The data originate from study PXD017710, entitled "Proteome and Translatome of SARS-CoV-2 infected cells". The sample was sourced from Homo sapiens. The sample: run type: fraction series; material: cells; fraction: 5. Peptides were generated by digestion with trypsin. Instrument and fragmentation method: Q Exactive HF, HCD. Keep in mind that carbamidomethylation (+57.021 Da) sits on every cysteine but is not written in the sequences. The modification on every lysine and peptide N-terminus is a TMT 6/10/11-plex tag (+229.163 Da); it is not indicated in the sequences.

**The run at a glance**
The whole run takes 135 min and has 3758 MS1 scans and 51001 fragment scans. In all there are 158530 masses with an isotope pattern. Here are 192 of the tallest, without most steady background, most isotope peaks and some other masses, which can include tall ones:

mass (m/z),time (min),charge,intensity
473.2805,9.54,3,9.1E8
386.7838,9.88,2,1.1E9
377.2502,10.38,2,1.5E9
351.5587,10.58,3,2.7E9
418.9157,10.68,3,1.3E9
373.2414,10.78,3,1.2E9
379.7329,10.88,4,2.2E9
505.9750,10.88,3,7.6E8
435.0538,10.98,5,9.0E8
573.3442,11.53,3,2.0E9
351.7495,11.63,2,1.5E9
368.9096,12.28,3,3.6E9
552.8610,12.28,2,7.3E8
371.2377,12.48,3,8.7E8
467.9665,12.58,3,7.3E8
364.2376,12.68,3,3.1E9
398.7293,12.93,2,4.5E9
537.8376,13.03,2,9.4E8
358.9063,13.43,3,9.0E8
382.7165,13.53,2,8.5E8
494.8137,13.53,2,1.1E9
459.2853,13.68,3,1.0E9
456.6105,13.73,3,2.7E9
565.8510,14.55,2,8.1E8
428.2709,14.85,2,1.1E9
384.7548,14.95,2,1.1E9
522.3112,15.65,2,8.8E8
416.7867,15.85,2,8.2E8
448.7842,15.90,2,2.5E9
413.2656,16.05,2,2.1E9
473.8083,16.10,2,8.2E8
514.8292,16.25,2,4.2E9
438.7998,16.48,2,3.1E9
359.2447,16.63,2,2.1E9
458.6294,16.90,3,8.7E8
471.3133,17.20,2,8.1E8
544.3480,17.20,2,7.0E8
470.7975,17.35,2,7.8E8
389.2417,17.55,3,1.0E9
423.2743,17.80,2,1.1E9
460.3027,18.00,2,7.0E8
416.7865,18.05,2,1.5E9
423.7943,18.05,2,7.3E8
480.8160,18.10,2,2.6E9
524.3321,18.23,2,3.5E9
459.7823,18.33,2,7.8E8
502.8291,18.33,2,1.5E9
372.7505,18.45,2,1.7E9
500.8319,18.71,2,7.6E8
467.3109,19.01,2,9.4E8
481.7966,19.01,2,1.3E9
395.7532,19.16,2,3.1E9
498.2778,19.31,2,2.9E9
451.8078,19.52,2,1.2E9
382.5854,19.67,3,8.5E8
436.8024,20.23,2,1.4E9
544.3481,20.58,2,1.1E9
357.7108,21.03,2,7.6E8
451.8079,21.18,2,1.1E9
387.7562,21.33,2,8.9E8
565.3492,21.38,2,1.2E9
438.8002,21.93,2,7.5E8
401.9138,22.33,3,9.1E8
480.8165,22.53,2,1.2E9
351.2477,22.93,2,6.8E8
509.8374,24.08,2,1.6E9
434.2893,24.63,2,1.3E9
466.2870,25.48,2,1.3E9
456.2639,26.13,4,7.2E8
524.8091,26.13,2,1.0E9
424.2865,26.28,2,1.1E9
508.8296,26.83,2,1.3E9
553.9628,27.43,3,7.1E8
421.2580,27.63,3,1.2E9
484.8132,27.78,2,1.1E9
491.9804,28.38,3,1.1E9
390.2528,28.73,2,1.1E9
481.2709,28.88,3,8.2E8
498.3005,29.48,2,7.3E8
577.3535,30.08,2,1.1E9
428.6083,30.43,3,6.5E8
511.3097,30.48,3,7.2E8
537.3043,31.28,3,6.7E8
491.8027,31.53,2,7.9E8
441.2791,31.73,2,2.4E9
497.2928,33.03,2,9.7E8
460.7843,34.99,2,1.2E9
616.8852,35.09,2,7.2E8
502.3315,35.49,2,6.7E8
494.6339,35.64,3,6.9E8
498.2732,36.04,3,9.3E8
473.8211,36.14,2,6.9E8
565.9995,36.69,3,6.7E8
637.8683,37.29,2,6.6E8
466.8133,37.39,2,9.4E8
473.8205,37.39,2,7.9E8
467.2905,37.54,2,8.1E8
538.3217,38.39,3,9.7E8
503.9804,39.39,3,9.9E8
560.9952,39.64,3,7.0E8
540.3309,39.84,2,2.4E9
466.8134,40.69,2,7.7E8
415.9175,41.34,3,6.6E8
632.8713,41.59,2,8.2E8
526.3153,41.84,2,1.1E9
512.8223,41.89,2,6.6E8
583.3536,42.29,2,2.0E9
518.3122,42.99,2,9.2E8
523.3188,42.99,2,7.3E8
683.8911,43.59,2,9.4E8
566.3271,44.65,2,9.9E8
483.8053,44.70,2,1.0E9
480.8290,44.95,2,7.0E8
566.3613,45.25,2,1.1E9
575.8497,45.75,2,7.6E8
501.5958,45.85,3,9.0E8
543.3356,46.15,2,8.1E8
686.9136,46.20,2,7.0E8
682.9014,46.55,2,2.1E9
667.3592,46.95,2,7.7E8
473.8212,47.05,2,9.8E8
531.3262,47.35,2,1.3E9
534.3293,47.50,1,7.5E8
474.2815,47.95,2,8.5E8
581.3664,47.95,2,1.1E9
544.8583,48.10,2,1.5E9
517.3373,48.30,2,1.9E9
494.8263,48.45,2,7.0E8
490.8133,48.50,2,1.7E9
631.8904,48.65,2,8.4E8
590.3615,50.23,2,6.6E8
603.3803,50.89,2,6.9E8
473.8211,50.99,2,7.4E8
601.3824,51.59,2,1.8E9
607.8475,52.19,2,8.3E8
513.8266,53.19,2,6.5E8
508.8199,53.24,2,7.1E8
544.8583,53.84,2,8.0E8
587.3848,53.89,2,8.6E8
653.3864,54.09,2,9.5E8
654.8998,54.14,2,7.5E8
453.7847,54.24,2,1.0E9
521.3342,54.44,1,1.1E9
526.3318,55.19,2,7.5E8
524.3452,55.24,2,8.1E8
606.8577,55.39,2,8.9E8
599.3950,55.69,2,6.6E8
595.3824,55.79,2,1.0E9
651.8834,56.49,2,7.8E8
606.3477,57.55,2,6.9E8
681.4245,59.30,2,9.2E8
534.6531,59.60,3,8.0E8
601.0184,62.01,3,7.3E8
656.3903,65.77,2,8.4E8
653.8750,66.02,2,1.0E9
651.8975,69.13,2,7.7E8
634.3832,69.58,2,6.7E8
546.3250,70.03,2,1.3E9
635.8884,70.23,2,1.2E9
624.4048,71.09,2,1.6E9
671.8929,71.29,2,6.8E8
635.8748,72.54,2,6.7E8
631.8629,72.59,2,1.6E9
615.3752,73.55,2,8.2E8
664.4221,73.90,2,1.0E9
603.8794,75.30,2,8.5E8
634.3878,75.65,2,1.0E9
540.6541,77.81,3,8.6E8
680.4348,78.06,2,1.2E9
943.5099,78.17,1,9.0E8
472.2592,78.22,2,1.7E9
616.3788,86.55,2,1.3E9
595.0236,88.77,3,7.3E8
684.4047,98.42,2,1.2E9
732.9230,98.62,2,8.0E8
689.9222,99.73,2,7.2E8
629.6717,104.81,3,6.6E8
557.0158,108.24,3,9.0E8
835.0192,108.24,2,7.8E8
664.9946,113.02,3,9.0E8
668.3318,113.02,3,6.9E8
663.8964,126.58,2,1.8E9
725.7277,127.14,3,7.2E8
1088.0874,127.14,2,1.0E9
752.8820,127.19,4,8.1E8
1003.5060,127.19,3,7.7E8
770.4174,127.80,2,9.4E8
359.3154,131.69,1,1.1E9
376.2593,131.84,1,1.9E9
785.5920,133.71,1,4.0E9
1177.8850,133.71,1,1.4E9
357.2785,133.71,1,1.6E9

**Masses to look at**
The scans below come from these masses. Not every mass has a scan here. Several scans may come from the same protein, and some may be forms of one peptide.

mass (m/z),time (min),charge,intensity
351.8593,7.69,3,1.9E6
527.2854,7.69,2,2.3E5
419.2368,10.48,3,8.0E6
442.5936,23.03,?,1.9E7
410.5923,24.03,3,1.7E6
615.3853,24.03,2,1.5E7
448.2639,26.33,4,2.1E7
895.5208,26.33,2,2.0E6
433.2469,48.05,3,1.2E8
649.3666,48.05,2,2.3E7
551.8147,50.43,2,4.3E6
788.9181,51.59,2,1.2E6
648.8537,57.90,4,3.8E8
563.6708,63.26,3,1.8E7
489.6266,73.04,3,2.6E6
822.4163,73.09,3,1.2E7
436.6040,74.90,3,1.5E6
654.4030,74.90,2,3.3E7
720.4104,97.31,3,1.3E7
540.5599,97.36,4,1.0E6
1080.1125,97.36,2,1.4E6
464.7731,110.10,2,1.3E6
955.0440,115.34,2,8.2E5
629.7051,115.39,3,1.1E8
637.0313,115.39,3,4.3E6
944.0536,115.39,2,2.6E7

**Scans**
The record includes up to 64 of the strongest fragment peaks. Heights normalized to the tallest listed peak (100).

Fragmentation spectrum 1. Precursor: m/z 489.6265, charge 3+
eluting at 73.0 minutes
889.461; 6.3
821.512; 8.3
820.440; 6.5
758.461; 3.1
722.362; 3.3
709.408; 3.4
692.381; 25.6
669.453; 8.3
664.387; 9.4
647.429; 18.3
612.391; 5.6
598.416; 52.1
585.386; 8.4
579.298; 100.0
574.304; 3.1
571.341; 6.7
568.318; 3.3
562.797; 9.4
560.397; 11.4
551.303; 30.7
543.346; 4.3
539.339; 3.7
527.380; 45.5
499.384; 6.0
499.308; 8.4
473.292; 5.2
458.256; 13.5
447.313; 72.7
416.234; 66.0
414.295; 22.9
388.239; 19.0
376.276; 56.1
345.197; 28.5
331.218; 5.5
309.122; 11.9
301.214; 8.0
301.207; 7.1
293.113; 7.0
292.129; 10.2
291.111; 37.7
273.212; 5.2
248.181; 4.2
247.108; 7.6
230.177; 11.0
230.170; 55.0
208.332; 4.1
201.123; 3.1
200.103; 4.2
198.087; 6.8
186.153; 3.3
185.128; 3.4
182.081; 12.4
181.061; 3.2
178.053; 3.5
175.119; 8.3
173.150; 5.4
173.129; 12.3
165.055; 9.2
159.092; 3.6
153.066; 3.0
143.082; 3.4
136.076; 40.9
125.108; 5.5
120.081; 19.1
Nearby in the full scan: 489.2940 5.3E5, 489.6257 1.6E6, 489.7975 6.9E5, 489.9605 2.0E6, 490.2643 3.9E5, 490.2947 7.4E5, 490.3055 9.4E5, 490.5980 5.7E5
Best match: DAYLQSLAK (confidence 0.99)
From: Surfeit locus protein 6 (SURF6, O75683)
Marked peaks:
  136.08 imm Y
  173.13 int(SL-CO)
  185.13 int(LA)
  201.12 int(SL)
  230.17 cleaved tag
  345.20 b1
  376.28 y1
  388.24 a2
  416.23 b2
  447.31 y2
  551.30 a3
  560.40 y3
  579.30 b3
  647.43 y4
  664.39 a4
  692.38 b4
  758.46 y5-NH3
  820.44 b5
  889.46 b6-H2O

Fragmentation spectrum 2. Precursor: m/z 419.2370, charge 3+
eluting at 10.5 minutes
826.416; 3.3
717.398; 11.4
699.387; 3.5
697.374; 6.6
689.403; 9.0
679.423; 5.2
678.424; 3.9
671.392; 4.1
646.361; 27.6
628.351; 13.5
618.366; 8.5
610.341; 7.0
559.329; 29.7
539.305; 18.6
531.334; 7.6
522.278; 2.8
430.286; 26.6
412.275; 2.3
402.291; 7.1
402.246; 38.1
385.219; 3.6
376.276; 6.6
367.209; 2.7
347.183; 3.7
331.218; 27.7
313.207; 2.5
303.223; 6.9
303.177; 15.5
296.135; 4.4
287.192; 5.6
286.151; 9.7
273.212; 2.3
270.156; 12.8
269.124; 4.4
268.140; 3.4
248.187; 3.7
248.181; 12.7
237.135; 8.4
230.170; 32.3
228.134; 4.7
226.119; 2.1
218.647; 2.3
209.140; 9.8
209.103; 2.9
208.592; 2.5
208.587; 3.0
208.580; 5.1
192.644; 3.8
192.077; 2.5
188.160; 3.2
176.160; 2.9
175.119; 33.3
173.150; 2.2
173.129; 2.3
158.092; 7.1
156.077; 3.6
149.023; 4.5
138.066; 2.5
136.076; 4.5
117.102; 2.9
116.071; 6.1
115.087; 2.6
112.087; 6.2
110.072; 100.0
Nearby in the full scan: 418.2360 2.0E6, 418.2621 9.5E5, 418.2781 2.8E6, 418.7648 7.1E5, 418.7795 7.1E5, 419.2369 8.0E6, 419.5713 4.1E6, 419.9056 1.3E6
Best match: TVESAHVQR (confidence 0.99)
From: Aromatic-L-amino-acid decarboxylase (DDC, P20711)
Marked peaks:
  110.07 imm H
  112.09 imm R-NH3
  158.09 y1-NH3
  175.12 y1
  209.10 int(AH)
  209.14 int(HV-CO)
  228.13 int(VQ)
  230.17 cleaved tag
  237.14 int(HV)
  270.16 y4(2+)
  286.15 y2-NH3
  296.14 int(SAH)
  303.18 y2
  303.22 a1
  331.22 b1
  385.22 y3-NH3
  402.25 y3
  402.29 a2
  412.28 b2-H2O
  430.29 b2
  522.28 y4-NH3
  531.33 a3
  539.31 y4
  559.33 b3
  610.34 y5
  618.37 a4
  628.35 b4-H2O
  646.36 b4
  689.40 a5
  697.37 y6
  699.39 b5-H2O
  717.40 b5
  826.42 y7

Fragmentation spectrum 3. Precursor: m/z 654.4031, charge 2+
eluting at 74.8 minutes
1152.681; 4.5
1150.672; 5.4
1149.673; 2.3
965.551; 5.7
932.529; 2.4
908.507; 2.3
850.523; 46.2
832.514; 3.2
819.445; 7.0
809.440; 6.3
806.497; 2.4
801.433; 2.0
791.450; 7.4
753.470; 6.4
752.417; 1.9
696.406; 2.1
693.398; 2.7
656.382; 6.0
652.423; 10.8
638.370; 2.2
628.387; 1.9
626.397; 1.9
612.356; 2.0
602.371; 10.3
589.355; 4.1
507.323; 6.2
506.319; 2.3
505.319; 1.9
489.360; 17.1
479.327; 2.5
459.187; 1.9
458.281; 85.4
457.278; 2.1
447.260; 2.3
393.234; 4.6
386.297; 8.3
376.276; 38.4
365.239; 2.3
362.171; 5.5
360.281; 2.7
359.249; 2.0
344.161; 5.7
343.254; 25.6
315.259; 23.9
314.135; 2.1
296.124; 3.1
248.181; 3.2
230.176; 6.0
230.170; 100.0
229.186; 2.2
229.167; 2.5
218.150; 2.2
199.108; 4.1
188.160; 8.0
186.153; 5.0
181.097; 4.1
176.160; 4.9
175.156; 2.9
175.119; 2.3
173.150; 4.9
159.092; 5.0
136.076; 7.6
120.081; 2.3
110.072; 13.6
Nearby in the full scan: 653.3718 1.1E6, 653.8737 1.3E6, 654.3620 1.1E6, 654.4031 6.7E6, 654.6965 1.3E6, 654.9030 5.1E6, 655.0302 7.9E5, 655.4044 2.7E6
Best match: LDPTYLK (confidence 0.99)
From: Aromatic-L-amino-acid decarboxylase (DDC, P20711)
Marked peaks:
  136.08 imm Y
  181.10 int(PT-H2O)
  199.11 int(PT)
  230.17 cleaved tag
  296.12 int(DPT-H2O)
  314.14 int(DPT)
  315.26 a1
  343.25 b1
  344.16 int(PTY-H2O)
  359.25 y1-NH3
  362.17 int(PTY)
  376.28 y1
  458.28 b2
  489.36 y2
  628.39 a4
  638.37 b4-H2O
  652.42 y3
  656.38 b4
  753.47 y4
  791.45 a5
  801.43 b5-H2O
  819.45 b5
  832.51 y5-H2O
  850.52 y5
  932.53 b6
  965.55 y6

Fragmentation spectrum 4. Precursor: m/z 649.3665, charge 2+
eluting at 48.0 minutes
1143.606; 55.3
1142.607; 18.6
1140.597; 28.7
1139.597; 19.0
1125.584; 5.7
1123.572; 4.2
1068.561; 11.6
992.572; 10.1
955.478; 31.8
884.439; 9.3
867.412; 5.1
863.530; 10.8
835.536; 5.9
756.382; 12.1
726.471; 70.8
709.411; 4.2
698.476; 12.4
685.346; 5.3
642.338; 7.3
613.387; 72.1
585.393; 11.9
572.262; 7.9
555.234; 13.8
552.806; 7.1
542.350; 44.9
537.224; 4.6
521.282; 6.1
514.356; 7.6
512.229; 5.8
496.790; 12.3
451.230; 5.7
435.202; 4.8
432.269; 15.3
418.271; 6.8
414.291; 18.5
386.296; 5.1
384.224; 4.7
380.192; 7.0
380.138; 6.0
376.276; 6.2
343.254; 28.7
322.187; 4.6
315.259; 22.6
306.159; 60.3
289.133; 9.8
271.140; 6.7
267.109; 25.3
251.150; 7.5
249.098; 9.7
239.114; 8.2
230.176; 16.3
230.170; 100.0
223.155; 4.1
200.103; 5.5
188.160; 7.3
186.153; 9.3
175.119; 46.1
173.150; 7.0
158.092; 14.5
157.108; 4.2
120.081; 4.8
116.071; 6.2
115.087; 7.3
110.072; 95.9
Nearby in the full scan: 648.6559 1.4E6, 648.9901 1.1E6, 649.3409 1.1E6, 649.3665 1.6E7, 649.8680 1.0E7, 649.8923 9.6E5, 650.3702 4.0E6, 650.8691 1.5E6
Best match: LAQALHEMR (confidence 0.99)
From: Lamin-B1 (LMNB1, P20700)
Marked peaks:
  110.07 imm H
  157.11 y1-H2O
  158.09 y1-NH3
  175.12 y1
  200.10 int(AQ)
  223.16 int(LH-CO)
  230.17 cleaved tag
  239.11 int(HE-CO)
  249.10 int(HE-H2O)
  251.15 int(LH)
  267.11 int(HE)
  271.14 int(AQA)
  289.13 y2-NH3
  306.16 y2
  315.26 a1
  322.19 int(ALH)
  343.25 b1
  380.19 int(LHE)
  384.22 int(AQAL)
  386.30 a2
  414.29 b2
  432.27 b6(2+)
  435.20 y3
  451.23 int(ALHE)
  496.79 b7(2+)
  514.36 a3
  542.35 b3
  555.23 y4-NH3
  572.26 y4
  585.39 a4
  613.39 b4
  685.35 y5
  698.48 a5
  726.47 b5
  756.38 y6
  835.54 a6
  863.53 b6
  867.41 y7-NH3
  884.44 y7
  955.48 y8
  992.57 b7

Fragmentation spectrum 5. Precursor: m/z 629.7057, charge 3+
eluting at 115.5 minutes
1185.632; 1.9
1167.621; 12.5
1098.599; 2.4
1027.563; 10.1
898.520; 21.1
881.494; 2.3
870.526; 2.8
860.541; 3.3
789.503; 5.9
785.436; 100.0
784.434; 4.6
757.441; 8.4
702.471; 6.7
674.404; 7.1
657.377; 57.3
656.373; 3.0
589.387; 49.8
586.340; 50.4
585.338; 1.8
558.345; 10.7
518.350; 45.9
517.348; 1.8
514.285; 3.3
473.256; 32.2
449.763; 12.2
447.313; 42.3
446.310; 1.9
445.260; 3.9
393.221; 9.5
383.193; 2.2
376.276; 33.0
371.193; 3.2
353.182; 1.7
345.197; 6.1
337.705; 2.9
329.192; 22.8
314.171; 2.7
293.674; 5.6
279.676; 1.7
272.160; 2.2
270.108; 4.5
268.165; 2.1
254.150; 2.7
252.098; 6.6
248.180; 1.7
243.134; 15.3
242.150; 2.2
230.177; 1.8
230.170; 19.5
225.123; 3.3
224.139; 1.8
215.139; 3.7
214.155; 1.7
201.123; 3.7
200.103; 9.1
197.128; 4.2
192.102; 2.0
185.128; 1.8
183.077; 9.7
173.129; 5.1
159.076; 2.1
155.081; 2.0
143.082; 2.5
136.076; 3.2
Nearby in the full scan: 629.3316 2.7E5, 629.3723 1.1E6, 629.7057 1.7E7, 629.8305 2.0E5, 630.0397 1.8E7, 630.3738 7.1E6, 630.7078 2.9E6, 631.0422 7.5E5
Best match: DQIAQLEASLAAAK (confidence 0.99)
From: Lamin-B1 (LMNB1, P20700)
Marked peaks:
  143.08 int(AA)
  159.08 int(AS)
  173.13 int(SL-CO)
  185.13 int(IA)
  200.10 int(AQ)
  201.12 int(SL)
  214.16 int(QI-CO)
  215.14 int(LE-CO)
  225.12 int(LE-H2O)
  230.17 cleaved tag
  242.15 int(QI)
  243.13 int(LE)
  254.15 int(ASL-H2O)
  272.16 int(ASL)
  314.17 int(LEA)
  345.20 b1
  353.18 int(QLE-H2O)
  371.19 int(QLE)
  376.28 y1
  445.26 a2
  447.31 y2
  473.26 b2
  518.35 y3
  558.35 a3
  586.34 b3
  589.39 y4
  657.38 b4
  702.47 y5
  757.44 a5
  785.44 b5
  789.50 y6
  860.54 y7
  870.53 a6
  881.49 b6-NH3
  898.52 b6
  1027.56 b7
  1098.60 b8
  1167.62 b9-H2O
  1185.63 b9

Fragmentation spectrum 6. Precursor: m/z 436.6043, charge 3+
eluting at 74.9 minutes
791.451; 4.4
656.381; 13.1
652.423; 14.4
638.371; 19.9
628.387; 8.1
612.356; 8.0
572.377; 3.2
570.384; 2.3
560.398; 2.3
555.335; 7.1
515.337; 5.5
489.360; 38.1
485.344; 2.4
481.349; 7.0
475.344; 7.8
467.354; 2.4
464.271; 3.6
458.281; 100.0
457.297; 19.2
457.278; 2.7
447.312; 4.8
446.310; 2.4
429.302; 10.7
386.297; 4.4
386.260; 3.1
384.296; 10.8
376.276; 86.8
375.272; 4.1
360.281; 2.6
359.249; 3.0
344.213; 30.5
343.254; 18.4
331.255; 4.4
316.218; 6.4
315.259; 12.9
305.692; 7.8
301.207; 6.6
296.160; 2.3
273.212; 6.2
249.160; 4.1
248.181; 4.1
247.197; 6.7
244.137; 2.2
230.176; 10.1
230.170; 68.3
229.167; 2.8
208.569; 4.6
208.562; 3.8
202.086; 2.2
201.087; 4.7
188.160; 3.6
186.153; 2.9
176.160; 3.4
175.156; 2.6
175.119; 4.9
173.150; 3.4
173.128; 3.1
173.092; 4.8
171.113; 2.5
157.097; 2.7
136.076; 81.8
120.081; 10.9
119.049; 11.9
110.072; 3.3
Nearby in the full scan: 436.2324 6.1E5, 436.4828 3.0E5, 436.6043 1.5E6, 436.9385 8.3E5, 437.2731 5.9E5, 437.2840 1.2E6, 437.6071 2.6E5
Same neutral mass as scan 3, in a different charge state and at about the same time. The peaks in common include that scan's b1, b2, b4, y1, y2 and y3.
Best match: LDPTYLK (confidence 0.98)
From: Aromatic-L-amino-acid decarboxylase (DDC, P20711)
Marked peaks:
  136.08 imm Y
  230.17 cleaved tag
  315.26 a1
  343.25 b1
  359.25 y1-NH3
  376.28 y1
  458.28 b2
  489.36 y2
  555.34 b3
  628.39 a4
  638.37 b4-H2O
  652.42 y3
  656.38 b4

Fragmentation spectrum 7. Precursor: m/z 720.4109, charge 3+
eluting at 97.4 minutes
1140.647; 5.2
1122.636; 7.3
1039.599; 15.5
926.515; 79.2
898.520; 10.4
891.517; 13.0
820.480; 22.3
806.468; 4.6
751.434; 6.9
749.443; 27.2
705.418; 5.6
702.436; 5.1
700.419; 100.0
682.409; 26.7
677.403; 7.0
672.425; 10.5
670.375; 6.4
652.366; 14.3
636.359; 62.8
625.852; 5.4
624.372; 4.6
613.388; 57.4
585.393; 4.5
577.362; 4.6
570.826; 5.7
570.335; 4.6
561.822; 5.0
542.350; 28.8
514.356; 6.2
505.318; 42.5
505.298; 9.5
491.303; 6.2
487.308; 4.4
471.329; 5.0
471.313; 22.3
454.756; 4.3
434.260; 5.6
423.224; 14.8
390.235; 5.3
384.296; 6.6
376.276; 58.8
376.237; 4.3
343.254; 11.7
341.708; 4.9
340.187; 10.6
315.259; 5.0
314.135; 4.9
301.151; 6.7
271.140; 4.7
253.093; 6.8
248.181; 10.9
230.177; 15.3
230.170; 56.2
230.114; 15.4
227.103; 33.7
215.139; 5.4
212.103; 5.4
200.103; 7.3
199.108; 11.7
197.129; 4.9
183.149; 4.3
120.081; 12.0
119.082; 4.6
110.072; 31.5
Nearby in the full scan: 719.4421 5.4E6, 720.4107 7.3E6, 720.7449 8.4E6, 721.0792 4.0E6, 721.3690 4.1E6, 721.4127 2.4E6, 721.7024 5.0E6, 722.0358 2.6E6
Best match: LQAASPELTQAAIMEK (confidence 0.99)
From: Aromatic-L-amino-acid decarboxylase (DDC, P20711)
Marked peaks:
  197.13 int(LT-H2O)
  199.11 int(PE-CO)
  200.10 int(QA)
  212.10 int(TQ-H2O)
  215.14 int(LT)
  227.10 int(PE)
  230.11 int(TQ)
  230.17 cleaved tag
  271.14 int(QAA)
  301.15 int(TQA)
  314.14 int(SPE)
  315.26 a1
  340.19 int(PEL)
  343.25 b1
  376.28 y1
  471.31 b2
  487.31 y2-H2O
  505.32 y2
  514.36 a3
  542.35 b3
  585.39 a4
  613.39 b4
  636.36 y3
  672.43 a5
  682.41 b5-H2O
  700.42 b5
  749.44 y4
  820.48 y5
  891.52 y6
  898.52 a7
  926.52 b7
  1039.60 b8
  1122.64 b9-H2O
  1140.65 b9

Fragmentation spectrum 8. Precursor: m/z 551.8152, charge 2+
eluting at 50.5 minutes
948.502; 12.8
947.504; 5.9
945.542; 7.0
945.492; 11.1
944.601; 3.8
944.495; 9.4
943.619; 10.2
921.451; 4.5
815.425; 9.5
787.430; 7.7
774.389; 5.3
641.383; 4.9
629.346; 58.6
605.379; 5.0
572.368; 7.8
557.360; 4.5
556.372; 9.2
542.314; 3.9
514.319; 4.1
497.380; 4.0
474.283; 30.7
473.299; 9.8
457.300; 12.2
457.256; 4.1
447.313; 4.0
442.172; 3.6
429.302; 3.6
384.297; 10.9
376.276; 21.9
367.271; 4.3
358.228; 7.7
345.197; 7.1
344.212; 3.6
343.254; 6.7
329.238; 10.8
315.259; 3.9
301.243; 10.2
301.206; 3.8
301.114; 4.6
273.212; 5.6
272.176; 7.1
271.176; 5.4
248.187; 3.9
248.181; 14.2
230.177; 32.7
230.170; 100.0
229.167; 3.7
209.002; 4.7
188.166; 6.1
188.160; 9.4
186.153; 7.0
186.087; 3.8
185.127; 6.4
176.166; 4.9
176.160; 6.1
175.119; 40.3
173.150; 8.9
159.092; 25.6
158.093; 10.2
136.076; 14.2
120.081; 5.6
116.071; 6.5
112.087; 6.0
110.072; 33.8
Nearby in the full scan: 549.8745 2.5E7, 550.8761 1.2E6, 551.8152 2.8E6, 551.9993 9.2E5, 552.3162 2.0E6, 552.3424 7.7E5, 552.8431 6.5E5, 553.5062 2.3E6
Best match: VQGDWIR (confidence 0.98)
From: Inositol polyphosphate 5-phosphatase OCRL (OCRL, Q01968)
Marked peaks:
  112.09 imm R-NH3
  158.09 y1-NH3
  159.09 imm W
  175.12 y1
  230.17 cleaved tag
  271.18 y2-NH3
  301.11 int(QGD)
  301.24 a1
  329.24 b1
  429.30 a2
  457.26 y3-NH3
  457.30 b2
  474.28 y3
  514.32 b3
  629.35 b4
  774.39 y6
  787.43 a5
  815.43 b5

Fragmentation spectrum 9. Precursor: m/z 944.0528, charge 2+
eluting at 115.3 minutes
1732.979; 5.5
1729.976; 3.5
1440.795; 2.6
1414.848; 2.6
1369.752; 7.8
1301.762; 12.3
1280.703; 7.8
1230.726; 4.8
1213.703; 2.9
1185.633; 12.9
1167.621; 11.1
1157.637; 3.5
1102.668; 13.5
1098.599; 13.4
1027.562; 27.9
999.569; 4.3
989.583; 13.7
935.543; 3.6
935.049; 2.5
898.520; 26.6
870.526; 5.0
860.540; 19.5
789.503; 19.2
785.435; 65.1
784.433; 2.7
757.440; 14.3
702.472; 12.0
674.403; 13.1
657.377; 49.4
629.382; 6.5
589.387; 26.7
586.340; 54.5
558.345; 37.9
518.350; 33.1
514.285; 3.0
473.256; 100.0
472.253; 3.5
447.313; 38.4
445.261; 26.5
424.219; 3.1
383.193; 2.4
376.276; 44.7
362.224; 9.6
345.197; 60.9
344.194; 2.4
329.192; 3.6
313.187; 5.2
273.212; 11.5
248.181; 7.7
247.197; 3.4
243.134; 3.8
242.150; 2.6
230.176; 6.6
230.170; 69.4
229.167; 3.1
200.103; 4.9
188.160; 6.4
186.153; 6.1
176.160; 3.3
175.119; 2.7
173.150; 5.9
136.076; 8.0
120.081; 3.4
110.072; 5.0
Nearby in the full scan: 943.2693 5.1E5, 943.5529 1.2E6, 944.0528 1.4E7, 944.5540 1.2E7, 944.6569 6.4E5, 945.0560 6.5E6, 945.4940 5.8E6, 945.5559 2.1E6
Same neutral mass as scan 5, at another charge and at about the same time. Shared peaks include scan 5's b9, y1, y2, y3, y4, y5, y6 and y7.
Best match: DQIAQLEASLAAAK (confidence 0.99)
From: Lamin-B1 (LMNB1, P20700)
Marked peaks:
  200.10 int(AQ)
  230.17 cleaved tag
  242.15 int(QI)
  243.13 int(LE)
  313.19 int(QIA)
  345.20 b1
  376.28 y1
  445.26 a2
  447.31 y2
  473.26 b2
  518.35 y3
  558.35 a3
  586.34 b3
  589.39 y4
  629.38 a4
  657.38 b4
  702.47 y5
  757.44 a5
  785.44 b5
  789.50 y6
  860.54 y7
  870.53 a6
  898.52 b6
  935.05 parent-H2O(2+)
  935.54 parent-NH3(2+)
  989.58 y8
  999.57 a7
  1027.56 b7
  1098.60 b8
  1102.67 y9
  1157.64 a9
  1167.62 b9-H2O
  1185.63 b9
  1213.70 y10-NH3
  1230.73 y10
  1280.70 b10-H2O
  1301.76 y11
  1369.75 b11
  1414.85 y12
  1440.80 b12

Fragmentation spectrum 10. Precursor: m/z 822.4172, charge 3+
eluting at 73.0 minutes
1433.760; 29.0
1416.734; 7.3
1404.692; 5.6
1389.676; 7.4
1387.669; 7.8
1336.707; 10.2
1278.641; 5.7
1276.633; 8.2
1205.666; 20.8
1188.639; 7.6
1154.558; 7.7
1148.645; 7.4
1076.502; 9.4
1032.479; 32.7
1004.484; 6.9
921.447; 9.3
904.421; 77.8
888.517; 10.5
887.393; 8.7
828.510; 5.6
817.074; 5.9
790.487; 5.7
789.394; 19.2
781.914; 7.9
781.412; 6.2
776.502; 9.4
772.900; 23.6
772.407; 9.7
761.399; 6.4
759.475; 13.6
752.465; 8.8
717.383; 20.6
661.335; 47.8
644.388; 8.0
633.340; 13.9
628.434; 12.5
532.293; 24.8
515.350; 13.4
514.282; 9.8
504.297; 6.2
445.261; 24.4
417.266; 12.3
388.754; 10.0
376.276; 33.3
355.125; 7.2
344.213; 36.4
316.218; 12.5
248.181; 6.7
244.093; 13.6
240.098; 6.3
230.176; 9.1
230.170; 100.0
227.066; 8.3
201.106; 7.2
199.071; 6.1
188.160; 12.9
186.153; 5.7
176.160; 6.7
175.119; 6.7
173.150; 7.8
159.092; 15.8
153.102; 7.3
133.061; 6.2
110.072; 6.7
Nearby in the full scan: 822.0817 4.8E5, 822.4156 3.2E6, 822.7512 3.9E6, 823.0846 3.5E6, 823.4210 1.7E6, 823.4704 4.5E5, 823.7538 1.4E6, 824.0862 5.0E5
Best match: NTSEQDQPMGGWEMIRK (confidence 0.99)
From: Lamin-B1 (LMNB1, P20700)
Marked peaks:
  159.09 imm W
  230.17 cleaved tag
  244.09 int(QD)
  316.22 a1
  344.21 b1
  376.28 y1
  388.75 y4(2+)
  417.27 a2
  445.26 b2
  504.30 a3
  514.28 b3-H2O
  515.35 y2-NH3
  532.29 b3
  628.43 y3-NH3
  633.34 a4
  661.34 b4
  717.38 y10(2+)
  759.48 y4-NH3
  761.40 a5
  772.41 y11-H2O(2+)
  772.90 y11-NH3(2+)
  776.50 y4
  781.41 y11(2+)
  781.91 y11(2+)+i
  789.39 b5
  887.39 b6-NH3
  888.52 y5-NH3
  904.42 b6
  1004.48 a7
  1032.48 b7
  1148.65 y7
  1188.64 y8-NH3
  1205.67 y8
  1336.71 y9
  1416.73 y10-NH3
  1433.76 y10

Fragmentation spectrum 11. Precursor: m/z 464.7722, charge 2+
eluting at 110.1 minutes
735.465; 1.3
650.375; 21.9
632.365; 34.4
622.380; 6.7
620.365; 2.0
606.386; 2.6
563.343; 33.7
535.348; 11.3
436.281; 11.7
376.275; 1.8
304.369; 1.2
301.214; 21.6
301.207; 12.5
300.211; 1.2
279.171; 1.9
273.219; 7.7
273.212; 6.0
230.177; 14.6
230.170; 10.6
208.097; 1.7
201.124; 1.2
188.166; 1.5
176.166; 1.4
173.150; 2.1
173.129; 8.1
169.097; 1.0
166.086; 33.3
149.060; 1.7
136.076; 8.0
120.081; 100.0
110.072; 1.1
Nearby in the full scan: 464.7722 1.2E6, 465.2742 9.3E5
Best match: no reliable match

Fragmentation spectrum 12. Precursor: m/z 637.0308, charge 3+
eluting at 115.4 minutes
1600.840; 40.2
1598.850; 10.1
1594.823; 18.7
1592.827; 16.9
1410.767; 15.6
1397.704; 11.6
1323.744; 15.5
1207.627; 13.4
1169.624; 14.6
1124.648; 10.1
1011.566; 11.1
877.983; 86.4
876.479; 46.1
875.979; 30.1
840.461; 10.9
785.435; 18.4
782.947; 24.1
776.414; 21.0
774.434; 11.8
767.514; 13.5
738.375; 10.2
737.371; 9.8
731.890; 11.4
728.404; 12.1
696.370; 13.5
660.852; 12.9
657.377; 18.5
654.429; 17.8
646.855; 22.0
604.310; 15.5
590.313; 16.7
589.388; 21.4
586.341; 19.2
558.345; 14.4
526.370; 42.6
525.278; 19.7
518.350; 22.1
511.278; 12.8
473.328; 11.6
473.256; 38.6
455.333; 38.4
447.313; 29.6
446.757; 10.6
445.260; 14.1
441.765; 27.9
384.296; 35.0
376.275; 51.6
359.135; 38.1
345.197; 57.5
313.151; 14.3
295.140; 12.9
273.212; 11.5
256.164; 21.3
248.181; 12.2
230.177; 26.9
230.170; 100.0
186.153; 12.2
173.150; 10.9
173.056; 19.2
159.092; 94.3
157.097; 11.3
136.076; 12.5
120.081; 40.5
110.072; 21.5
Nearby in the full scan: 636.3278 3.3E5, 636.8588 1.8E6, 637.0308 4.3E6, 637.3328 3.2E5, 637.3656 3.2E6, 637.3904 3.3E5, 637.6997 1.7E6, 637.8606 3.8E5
Compared with scan 5, this peptide measures about 21.98 Da heavier. Shared peaks include that scan's b2, b3, b4, b5, y1, y2, y3 and y4.
Best match: DQIAQLEASLAAAK, carrying a sodium ion in place of a proton (+21.982 Da) at an undetermined site (confidence 0.90)
From: Lamin-B1 (LMNB1, P20700)
Marked peaks:
  230.17 cleaved tag
  256.16 int(LAA)
  345.20 b1
  376.28 y1
  445.26 a2
  447.31 y2
  473.26 b2
  518.35 y3
  558.35 a3
  586.34 b3
  589.39 y4
  657.38 b4
  774.43 y13-NH3(2+)
  782.95 y13(2+)
  785.44 b5
  1011.57 y8
  1124.65 y9
  1323.74 y11

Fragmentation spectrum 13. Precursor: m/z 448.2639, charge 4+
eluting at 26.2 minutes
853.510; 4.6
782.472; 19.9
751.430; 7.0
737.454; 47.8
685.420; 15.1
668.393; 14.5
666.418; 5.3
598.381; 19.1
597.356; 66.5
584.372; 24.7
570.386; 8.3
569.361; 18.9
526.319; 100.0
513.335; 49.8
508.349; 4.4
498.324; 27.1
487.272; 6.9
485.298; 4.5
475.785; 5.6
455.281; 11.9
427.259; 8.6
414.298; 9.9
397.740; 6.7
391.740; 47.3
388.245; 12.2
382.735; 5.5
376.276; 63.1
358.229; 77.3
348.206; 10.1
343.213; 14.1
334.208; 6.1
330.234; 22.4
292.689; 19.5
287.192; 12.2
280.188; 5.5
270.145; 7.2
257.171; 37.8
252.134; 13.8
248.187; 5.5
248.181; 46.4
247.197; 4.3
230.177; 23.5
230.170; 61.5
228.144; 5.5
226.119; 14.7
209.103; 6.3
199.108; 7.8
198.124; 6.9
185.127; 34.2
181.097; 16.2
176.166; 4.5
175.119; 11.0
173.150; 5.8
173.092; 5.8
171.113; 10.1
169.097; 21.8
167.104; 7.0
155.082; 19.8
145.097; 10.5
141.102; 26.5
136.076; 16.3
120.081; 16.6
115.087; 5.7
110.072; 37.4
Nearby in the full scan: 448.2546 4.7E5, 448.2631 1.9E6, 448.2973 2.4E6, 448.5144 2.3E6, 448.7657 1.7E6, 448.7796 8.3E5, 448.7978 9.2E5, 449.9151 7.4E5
Best match: GAPAAATAPAPTAHK (confidence 0.99)
From: Histone H1.10 (H1-10, Q92522)
Marked peaks:
  110.07 imm H
  141.10 int(AP-CO)
  145.10 int(AT-CO)
  155.08 int(AT-H2O)
  169.10 int(AP)
  171.11 int(PT-CO)
  173.09 int(AT)
  181.10 int(PT-H2O)
  199.11 int(PT)
  209.10 int(AH)
  230.17 cleaved tag
  252.13 int(TAP-H2O)
  257.17 y2(2+)
  270.15 int(TAP)
  287.19 b1
  292.69 y3(2+)
  330.23 a2
  334.21 y4-H2O(2+)
  343.21 y4(2+)
  358.23 b2
  376.28 y1
  382.74 y5-H2O(2+)
  391.74 y5(2+)
  427.26 y6(2+)
  455.28 b3
  475.79 y7(2+)
  498.32 a4
  513.34 y2
  526.32 b4
  569.36 a5
  584.37 y3
  597.36 b5
  668.39 b6
  685.42 y4
  751.43 b7-H2O
  782.47 y5
  853.51 y6

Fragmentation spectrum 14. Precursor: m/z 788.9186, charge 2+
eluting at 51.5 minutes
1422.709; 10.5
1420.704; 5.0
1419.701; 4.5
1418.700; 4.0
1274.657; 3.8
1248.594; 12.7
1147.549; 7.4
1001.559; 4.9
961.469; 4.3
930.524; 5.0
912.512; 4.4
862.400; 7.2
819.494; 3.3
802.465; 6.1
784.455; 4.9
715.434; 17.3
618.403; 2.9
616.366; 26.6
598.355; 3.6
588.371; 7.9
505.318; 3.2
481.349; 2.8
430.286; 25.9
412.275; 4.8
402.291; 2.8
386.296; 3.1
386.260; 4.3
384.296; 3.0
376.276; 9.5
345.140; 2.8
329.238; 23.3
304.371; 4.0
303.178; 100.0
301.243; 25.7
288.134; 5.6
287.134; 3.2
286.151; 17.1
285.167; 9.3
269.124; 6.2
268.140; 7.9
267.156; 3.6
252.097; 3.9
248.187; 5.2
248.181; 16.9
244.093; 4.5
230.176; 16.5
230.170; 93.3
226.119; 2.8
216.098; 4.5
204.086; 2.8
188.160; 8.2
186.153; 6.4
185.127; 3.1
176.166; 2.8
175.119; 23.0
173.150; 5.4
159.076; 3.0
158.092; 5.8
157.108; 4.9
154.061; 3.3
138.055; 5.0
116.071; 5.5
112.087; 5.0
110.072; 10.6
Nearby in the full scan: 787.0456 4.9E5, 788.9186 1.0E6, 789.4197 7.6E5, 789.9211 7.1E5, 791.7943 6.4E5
Best match: VTWVSQASADQR (confidence 0.99)
From: Probable ATP-dependent RNA helicase DHX37 (DHX37, Q8IY37)
Marked peaks:
  112.09 imm R-NH3
  157.11 y1-H2O
  158.09 y1-NH3
  159.08 int(AS)
  175.12 y1
  216.10 int(SQ)
  230.17 cleaved tag
  244.09 int(DQ)
  269.12 int(SQA-H2O)
  285.17 y2-H2O
  286.15 y2-NH3
  287.13 int(SQA)
  288.13 int(TW)
  301.24 a1
  303.18 y2
  329.24 b1
  345.14 int(ASAD)
  402.29 a2
  412.28 b2-H2O
  430.29 b2
  588.37 a3
  598.36 b3-H2O
  616.37 b3
  715.43 b4
  784.46 b5-H2O
  802.47 b5
  862.40 y8
  912.51 b6-H2O
  930.52 b6
  961.47 y9
  1001.56 b7
  1147.55 y10
  1248.59 y11
  1274.66 b10

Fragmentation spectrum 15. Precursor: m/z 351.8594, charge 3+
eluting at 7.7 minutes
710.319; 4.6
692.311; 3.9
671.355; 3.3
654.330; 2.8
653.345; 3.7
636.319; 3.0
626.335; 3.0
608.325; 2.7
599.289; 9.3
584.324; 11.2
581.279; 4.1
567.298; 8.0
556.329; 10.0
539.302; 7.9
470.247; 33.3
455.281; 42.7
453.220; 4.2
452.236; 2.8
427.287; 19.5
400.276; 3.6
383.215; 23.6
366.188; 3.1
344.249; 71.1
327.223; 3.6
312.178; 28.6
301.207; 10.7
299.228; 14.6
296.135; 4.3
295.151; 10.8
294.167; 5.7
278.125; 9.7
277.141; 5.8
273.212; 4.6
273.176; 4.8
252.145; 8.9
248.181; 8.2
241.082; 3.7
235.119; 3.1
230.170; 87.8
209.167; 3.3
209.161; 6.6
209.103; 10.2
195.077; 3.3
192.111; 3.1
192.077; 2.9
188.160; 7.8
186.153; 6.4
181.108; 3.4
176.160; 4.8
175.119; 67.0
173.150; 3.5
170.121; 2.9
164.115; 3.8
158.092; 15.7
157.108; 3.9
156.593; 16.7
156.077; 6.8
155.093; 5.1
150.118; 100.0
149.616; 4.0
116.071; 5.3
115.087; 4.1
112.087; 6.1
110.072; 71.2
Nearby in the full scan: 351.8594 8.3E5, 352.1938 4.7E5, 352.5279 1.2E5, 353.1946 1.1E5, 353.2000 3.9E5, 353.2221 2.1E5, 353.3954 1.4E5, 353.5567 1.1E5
Best match: PQESAHR (confidence 0.90)
Marked peaks:
  110.07 imm H
  112.09 imm R-NH3
  156.59 y2(2+)
  157.11 y1-H2O
  158.09 y1-NH3
  175.12 y1
  181.11 int(AH-CO)
  192.11 y3(2+)
  209.10 int(AH)
  230.17 cleaved tag
  278.13 int(SAH-H2O)
  294.17 y2-H2O
  295.15 y2-NH3
  296.14 int(SAH)
  299.23 a1
  312.18 y2
  327.22 b1
  366.19 y3-NH3
  383.22 y3
  427.29 a2
  452.24 y4-H2O
  453.22 y4-NH3
  455.28 b2
  470.25 y4
  556.33 a3
  567.30 b3-NH3
  581.28 y5-H2O
  584.32 b3
  599.29 y5
  653.35 b4-H2O
  654.33 b4-NH3
  671.36 b4
  710.32 y6-NH3

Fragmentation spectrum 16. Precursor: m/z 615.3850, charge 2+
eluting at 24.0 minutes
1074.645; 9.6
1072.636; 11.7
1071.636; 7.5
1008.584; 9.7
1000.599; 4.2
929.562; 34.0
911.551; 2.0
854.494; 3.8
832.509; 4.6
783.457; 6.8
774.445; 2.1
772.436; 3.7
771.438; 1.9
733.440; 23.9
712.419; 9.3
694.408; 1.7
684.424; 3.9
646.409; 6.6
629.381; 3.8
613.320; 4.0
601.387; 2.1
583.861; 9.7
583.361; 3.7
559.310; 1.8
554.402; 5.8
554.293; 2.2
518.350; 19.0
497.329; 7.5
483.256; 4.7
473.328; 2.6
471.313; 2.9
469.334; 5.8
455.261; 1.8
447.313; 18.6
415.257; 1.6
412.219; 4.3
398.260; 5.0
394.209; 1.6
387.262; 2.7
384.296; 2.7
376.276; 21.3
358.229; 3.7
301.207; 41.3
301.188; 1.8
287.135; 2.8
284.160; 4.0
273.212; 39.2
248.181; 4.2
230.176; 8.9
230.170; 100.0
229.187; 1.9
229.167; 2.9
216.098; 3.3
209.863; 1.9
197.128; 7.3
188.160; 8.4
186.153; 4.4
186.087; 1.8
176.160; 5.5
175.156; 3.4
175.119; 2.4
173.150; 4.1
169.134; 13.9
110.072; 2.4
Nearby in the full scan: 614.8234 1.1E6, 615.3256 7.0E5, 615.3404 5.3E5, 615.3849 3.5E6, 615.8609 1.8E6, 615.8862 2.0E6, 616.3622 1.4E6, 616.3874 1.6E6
Best match: APVSQAAK (confidence 0.99)
From: Exosome complex component 10 (EXOSC10, Q01780)
Marked peaks:
  169.13 int(PV-CO)
  197.13 int(PV)
  216.10 int(SQ)
  230.17 cleaved tag
  273.21 a1
  284.16 int(PVS)
  287.14 int(SQA)
  301.21 b1
  376.28 y1
  398.26 b2
  412.22 int(PVSQ)
  447.31 y2
  469.33 a3
  483.26 int(PVSQA)
  497.33 b3
  518.35 y3
  554.29 int(PVSQAA)
  629.38 y4-NH3
  646.41 y4
  684.42 a5
  694.41 b5-H2O
  712.42 b5
  733.44 y5
  783.46 b6
  832.51 y6
  854.49 b7
  911.55 y7-H2O
  929.56 y7

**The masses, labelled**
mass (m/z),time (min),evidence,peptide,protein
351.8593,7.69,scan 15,PQESAHR,-
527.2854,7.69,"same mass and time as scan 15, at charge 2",PQESAHR,-
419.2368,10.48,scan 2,TVESAHVQR,DDC
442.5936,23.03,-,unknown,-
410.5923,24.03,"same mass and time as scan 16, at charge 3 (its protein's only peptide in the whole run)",APVSQAAK,EXOSC10 (rests on one peptide)
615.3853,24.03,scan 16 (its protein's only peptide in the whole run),APVSQAAK,EXOSC10 (rests on one peptide)
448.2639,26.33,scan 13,GAPAAATAPAPTAHK,H1-10
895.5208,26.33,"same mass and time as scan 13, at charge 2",GAPAAATAPAPTAHK,H1-10
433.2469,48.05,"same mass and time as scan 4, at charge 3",LAQALHEMR,LMNB1
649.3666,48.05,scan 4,LAQALHEMR,LMNB1
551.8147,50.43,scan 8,VQGDWIR,OCRL
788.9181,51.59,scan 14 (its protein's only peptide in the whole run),VTWVSQASADQR,DHX37 (rests on one peptide)
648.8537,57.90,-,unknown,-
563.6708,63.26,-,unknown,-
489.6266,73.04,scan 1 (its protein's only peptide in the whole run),DAYLQSLAK,SURF6 (rests on one peptide)
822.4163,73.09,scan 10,NTSEQDQPMGGWEMIRK,LMNB1
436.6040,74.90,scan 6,LDPTYLK,DDC
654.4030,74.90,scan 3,LDPTYLK,DDC
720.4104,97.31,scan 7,LQAASPELTQAAIMEK,DDC
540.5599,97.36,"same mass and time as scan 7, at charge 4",LQAASPELTQAAIMEK,DDC
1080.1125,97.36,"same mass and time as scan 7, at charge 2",LQAASPELTQAAIMEK,DDC
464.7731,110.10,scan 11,unknown,-
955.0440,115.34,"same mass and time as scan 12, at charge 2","DQIAQLEASLAAAK and a sodium ion in place of a proton (+21.982 Da), position not fixed by the fragments",LMNB1
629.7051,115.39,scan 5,DQIAQLEASLAAAK,LMNB1
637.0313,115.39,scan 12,"DQIAQLEASLAAAK, carrying a sodium ion in place of a proton (+21.982 Da) at an undetermined site",LMNB1
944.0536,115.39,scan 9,DQIAQLEASLAAAK,LMNB1

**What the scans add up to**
- Scans 2, 3, 6 and 7: 3 peptides of Aromatic-L-amino-acid decarboxylase (DDC, P20711). These scans cover residues 167-182, 328-334 and 454-462 of its 480 residues.
- Scans 4, 5, 9, 10 and 12: 3 peptides of Lamin-B1 (LMNB1, P20700). These scans cover residues 168-181, 242-250 and 458-474 of its 586 residues.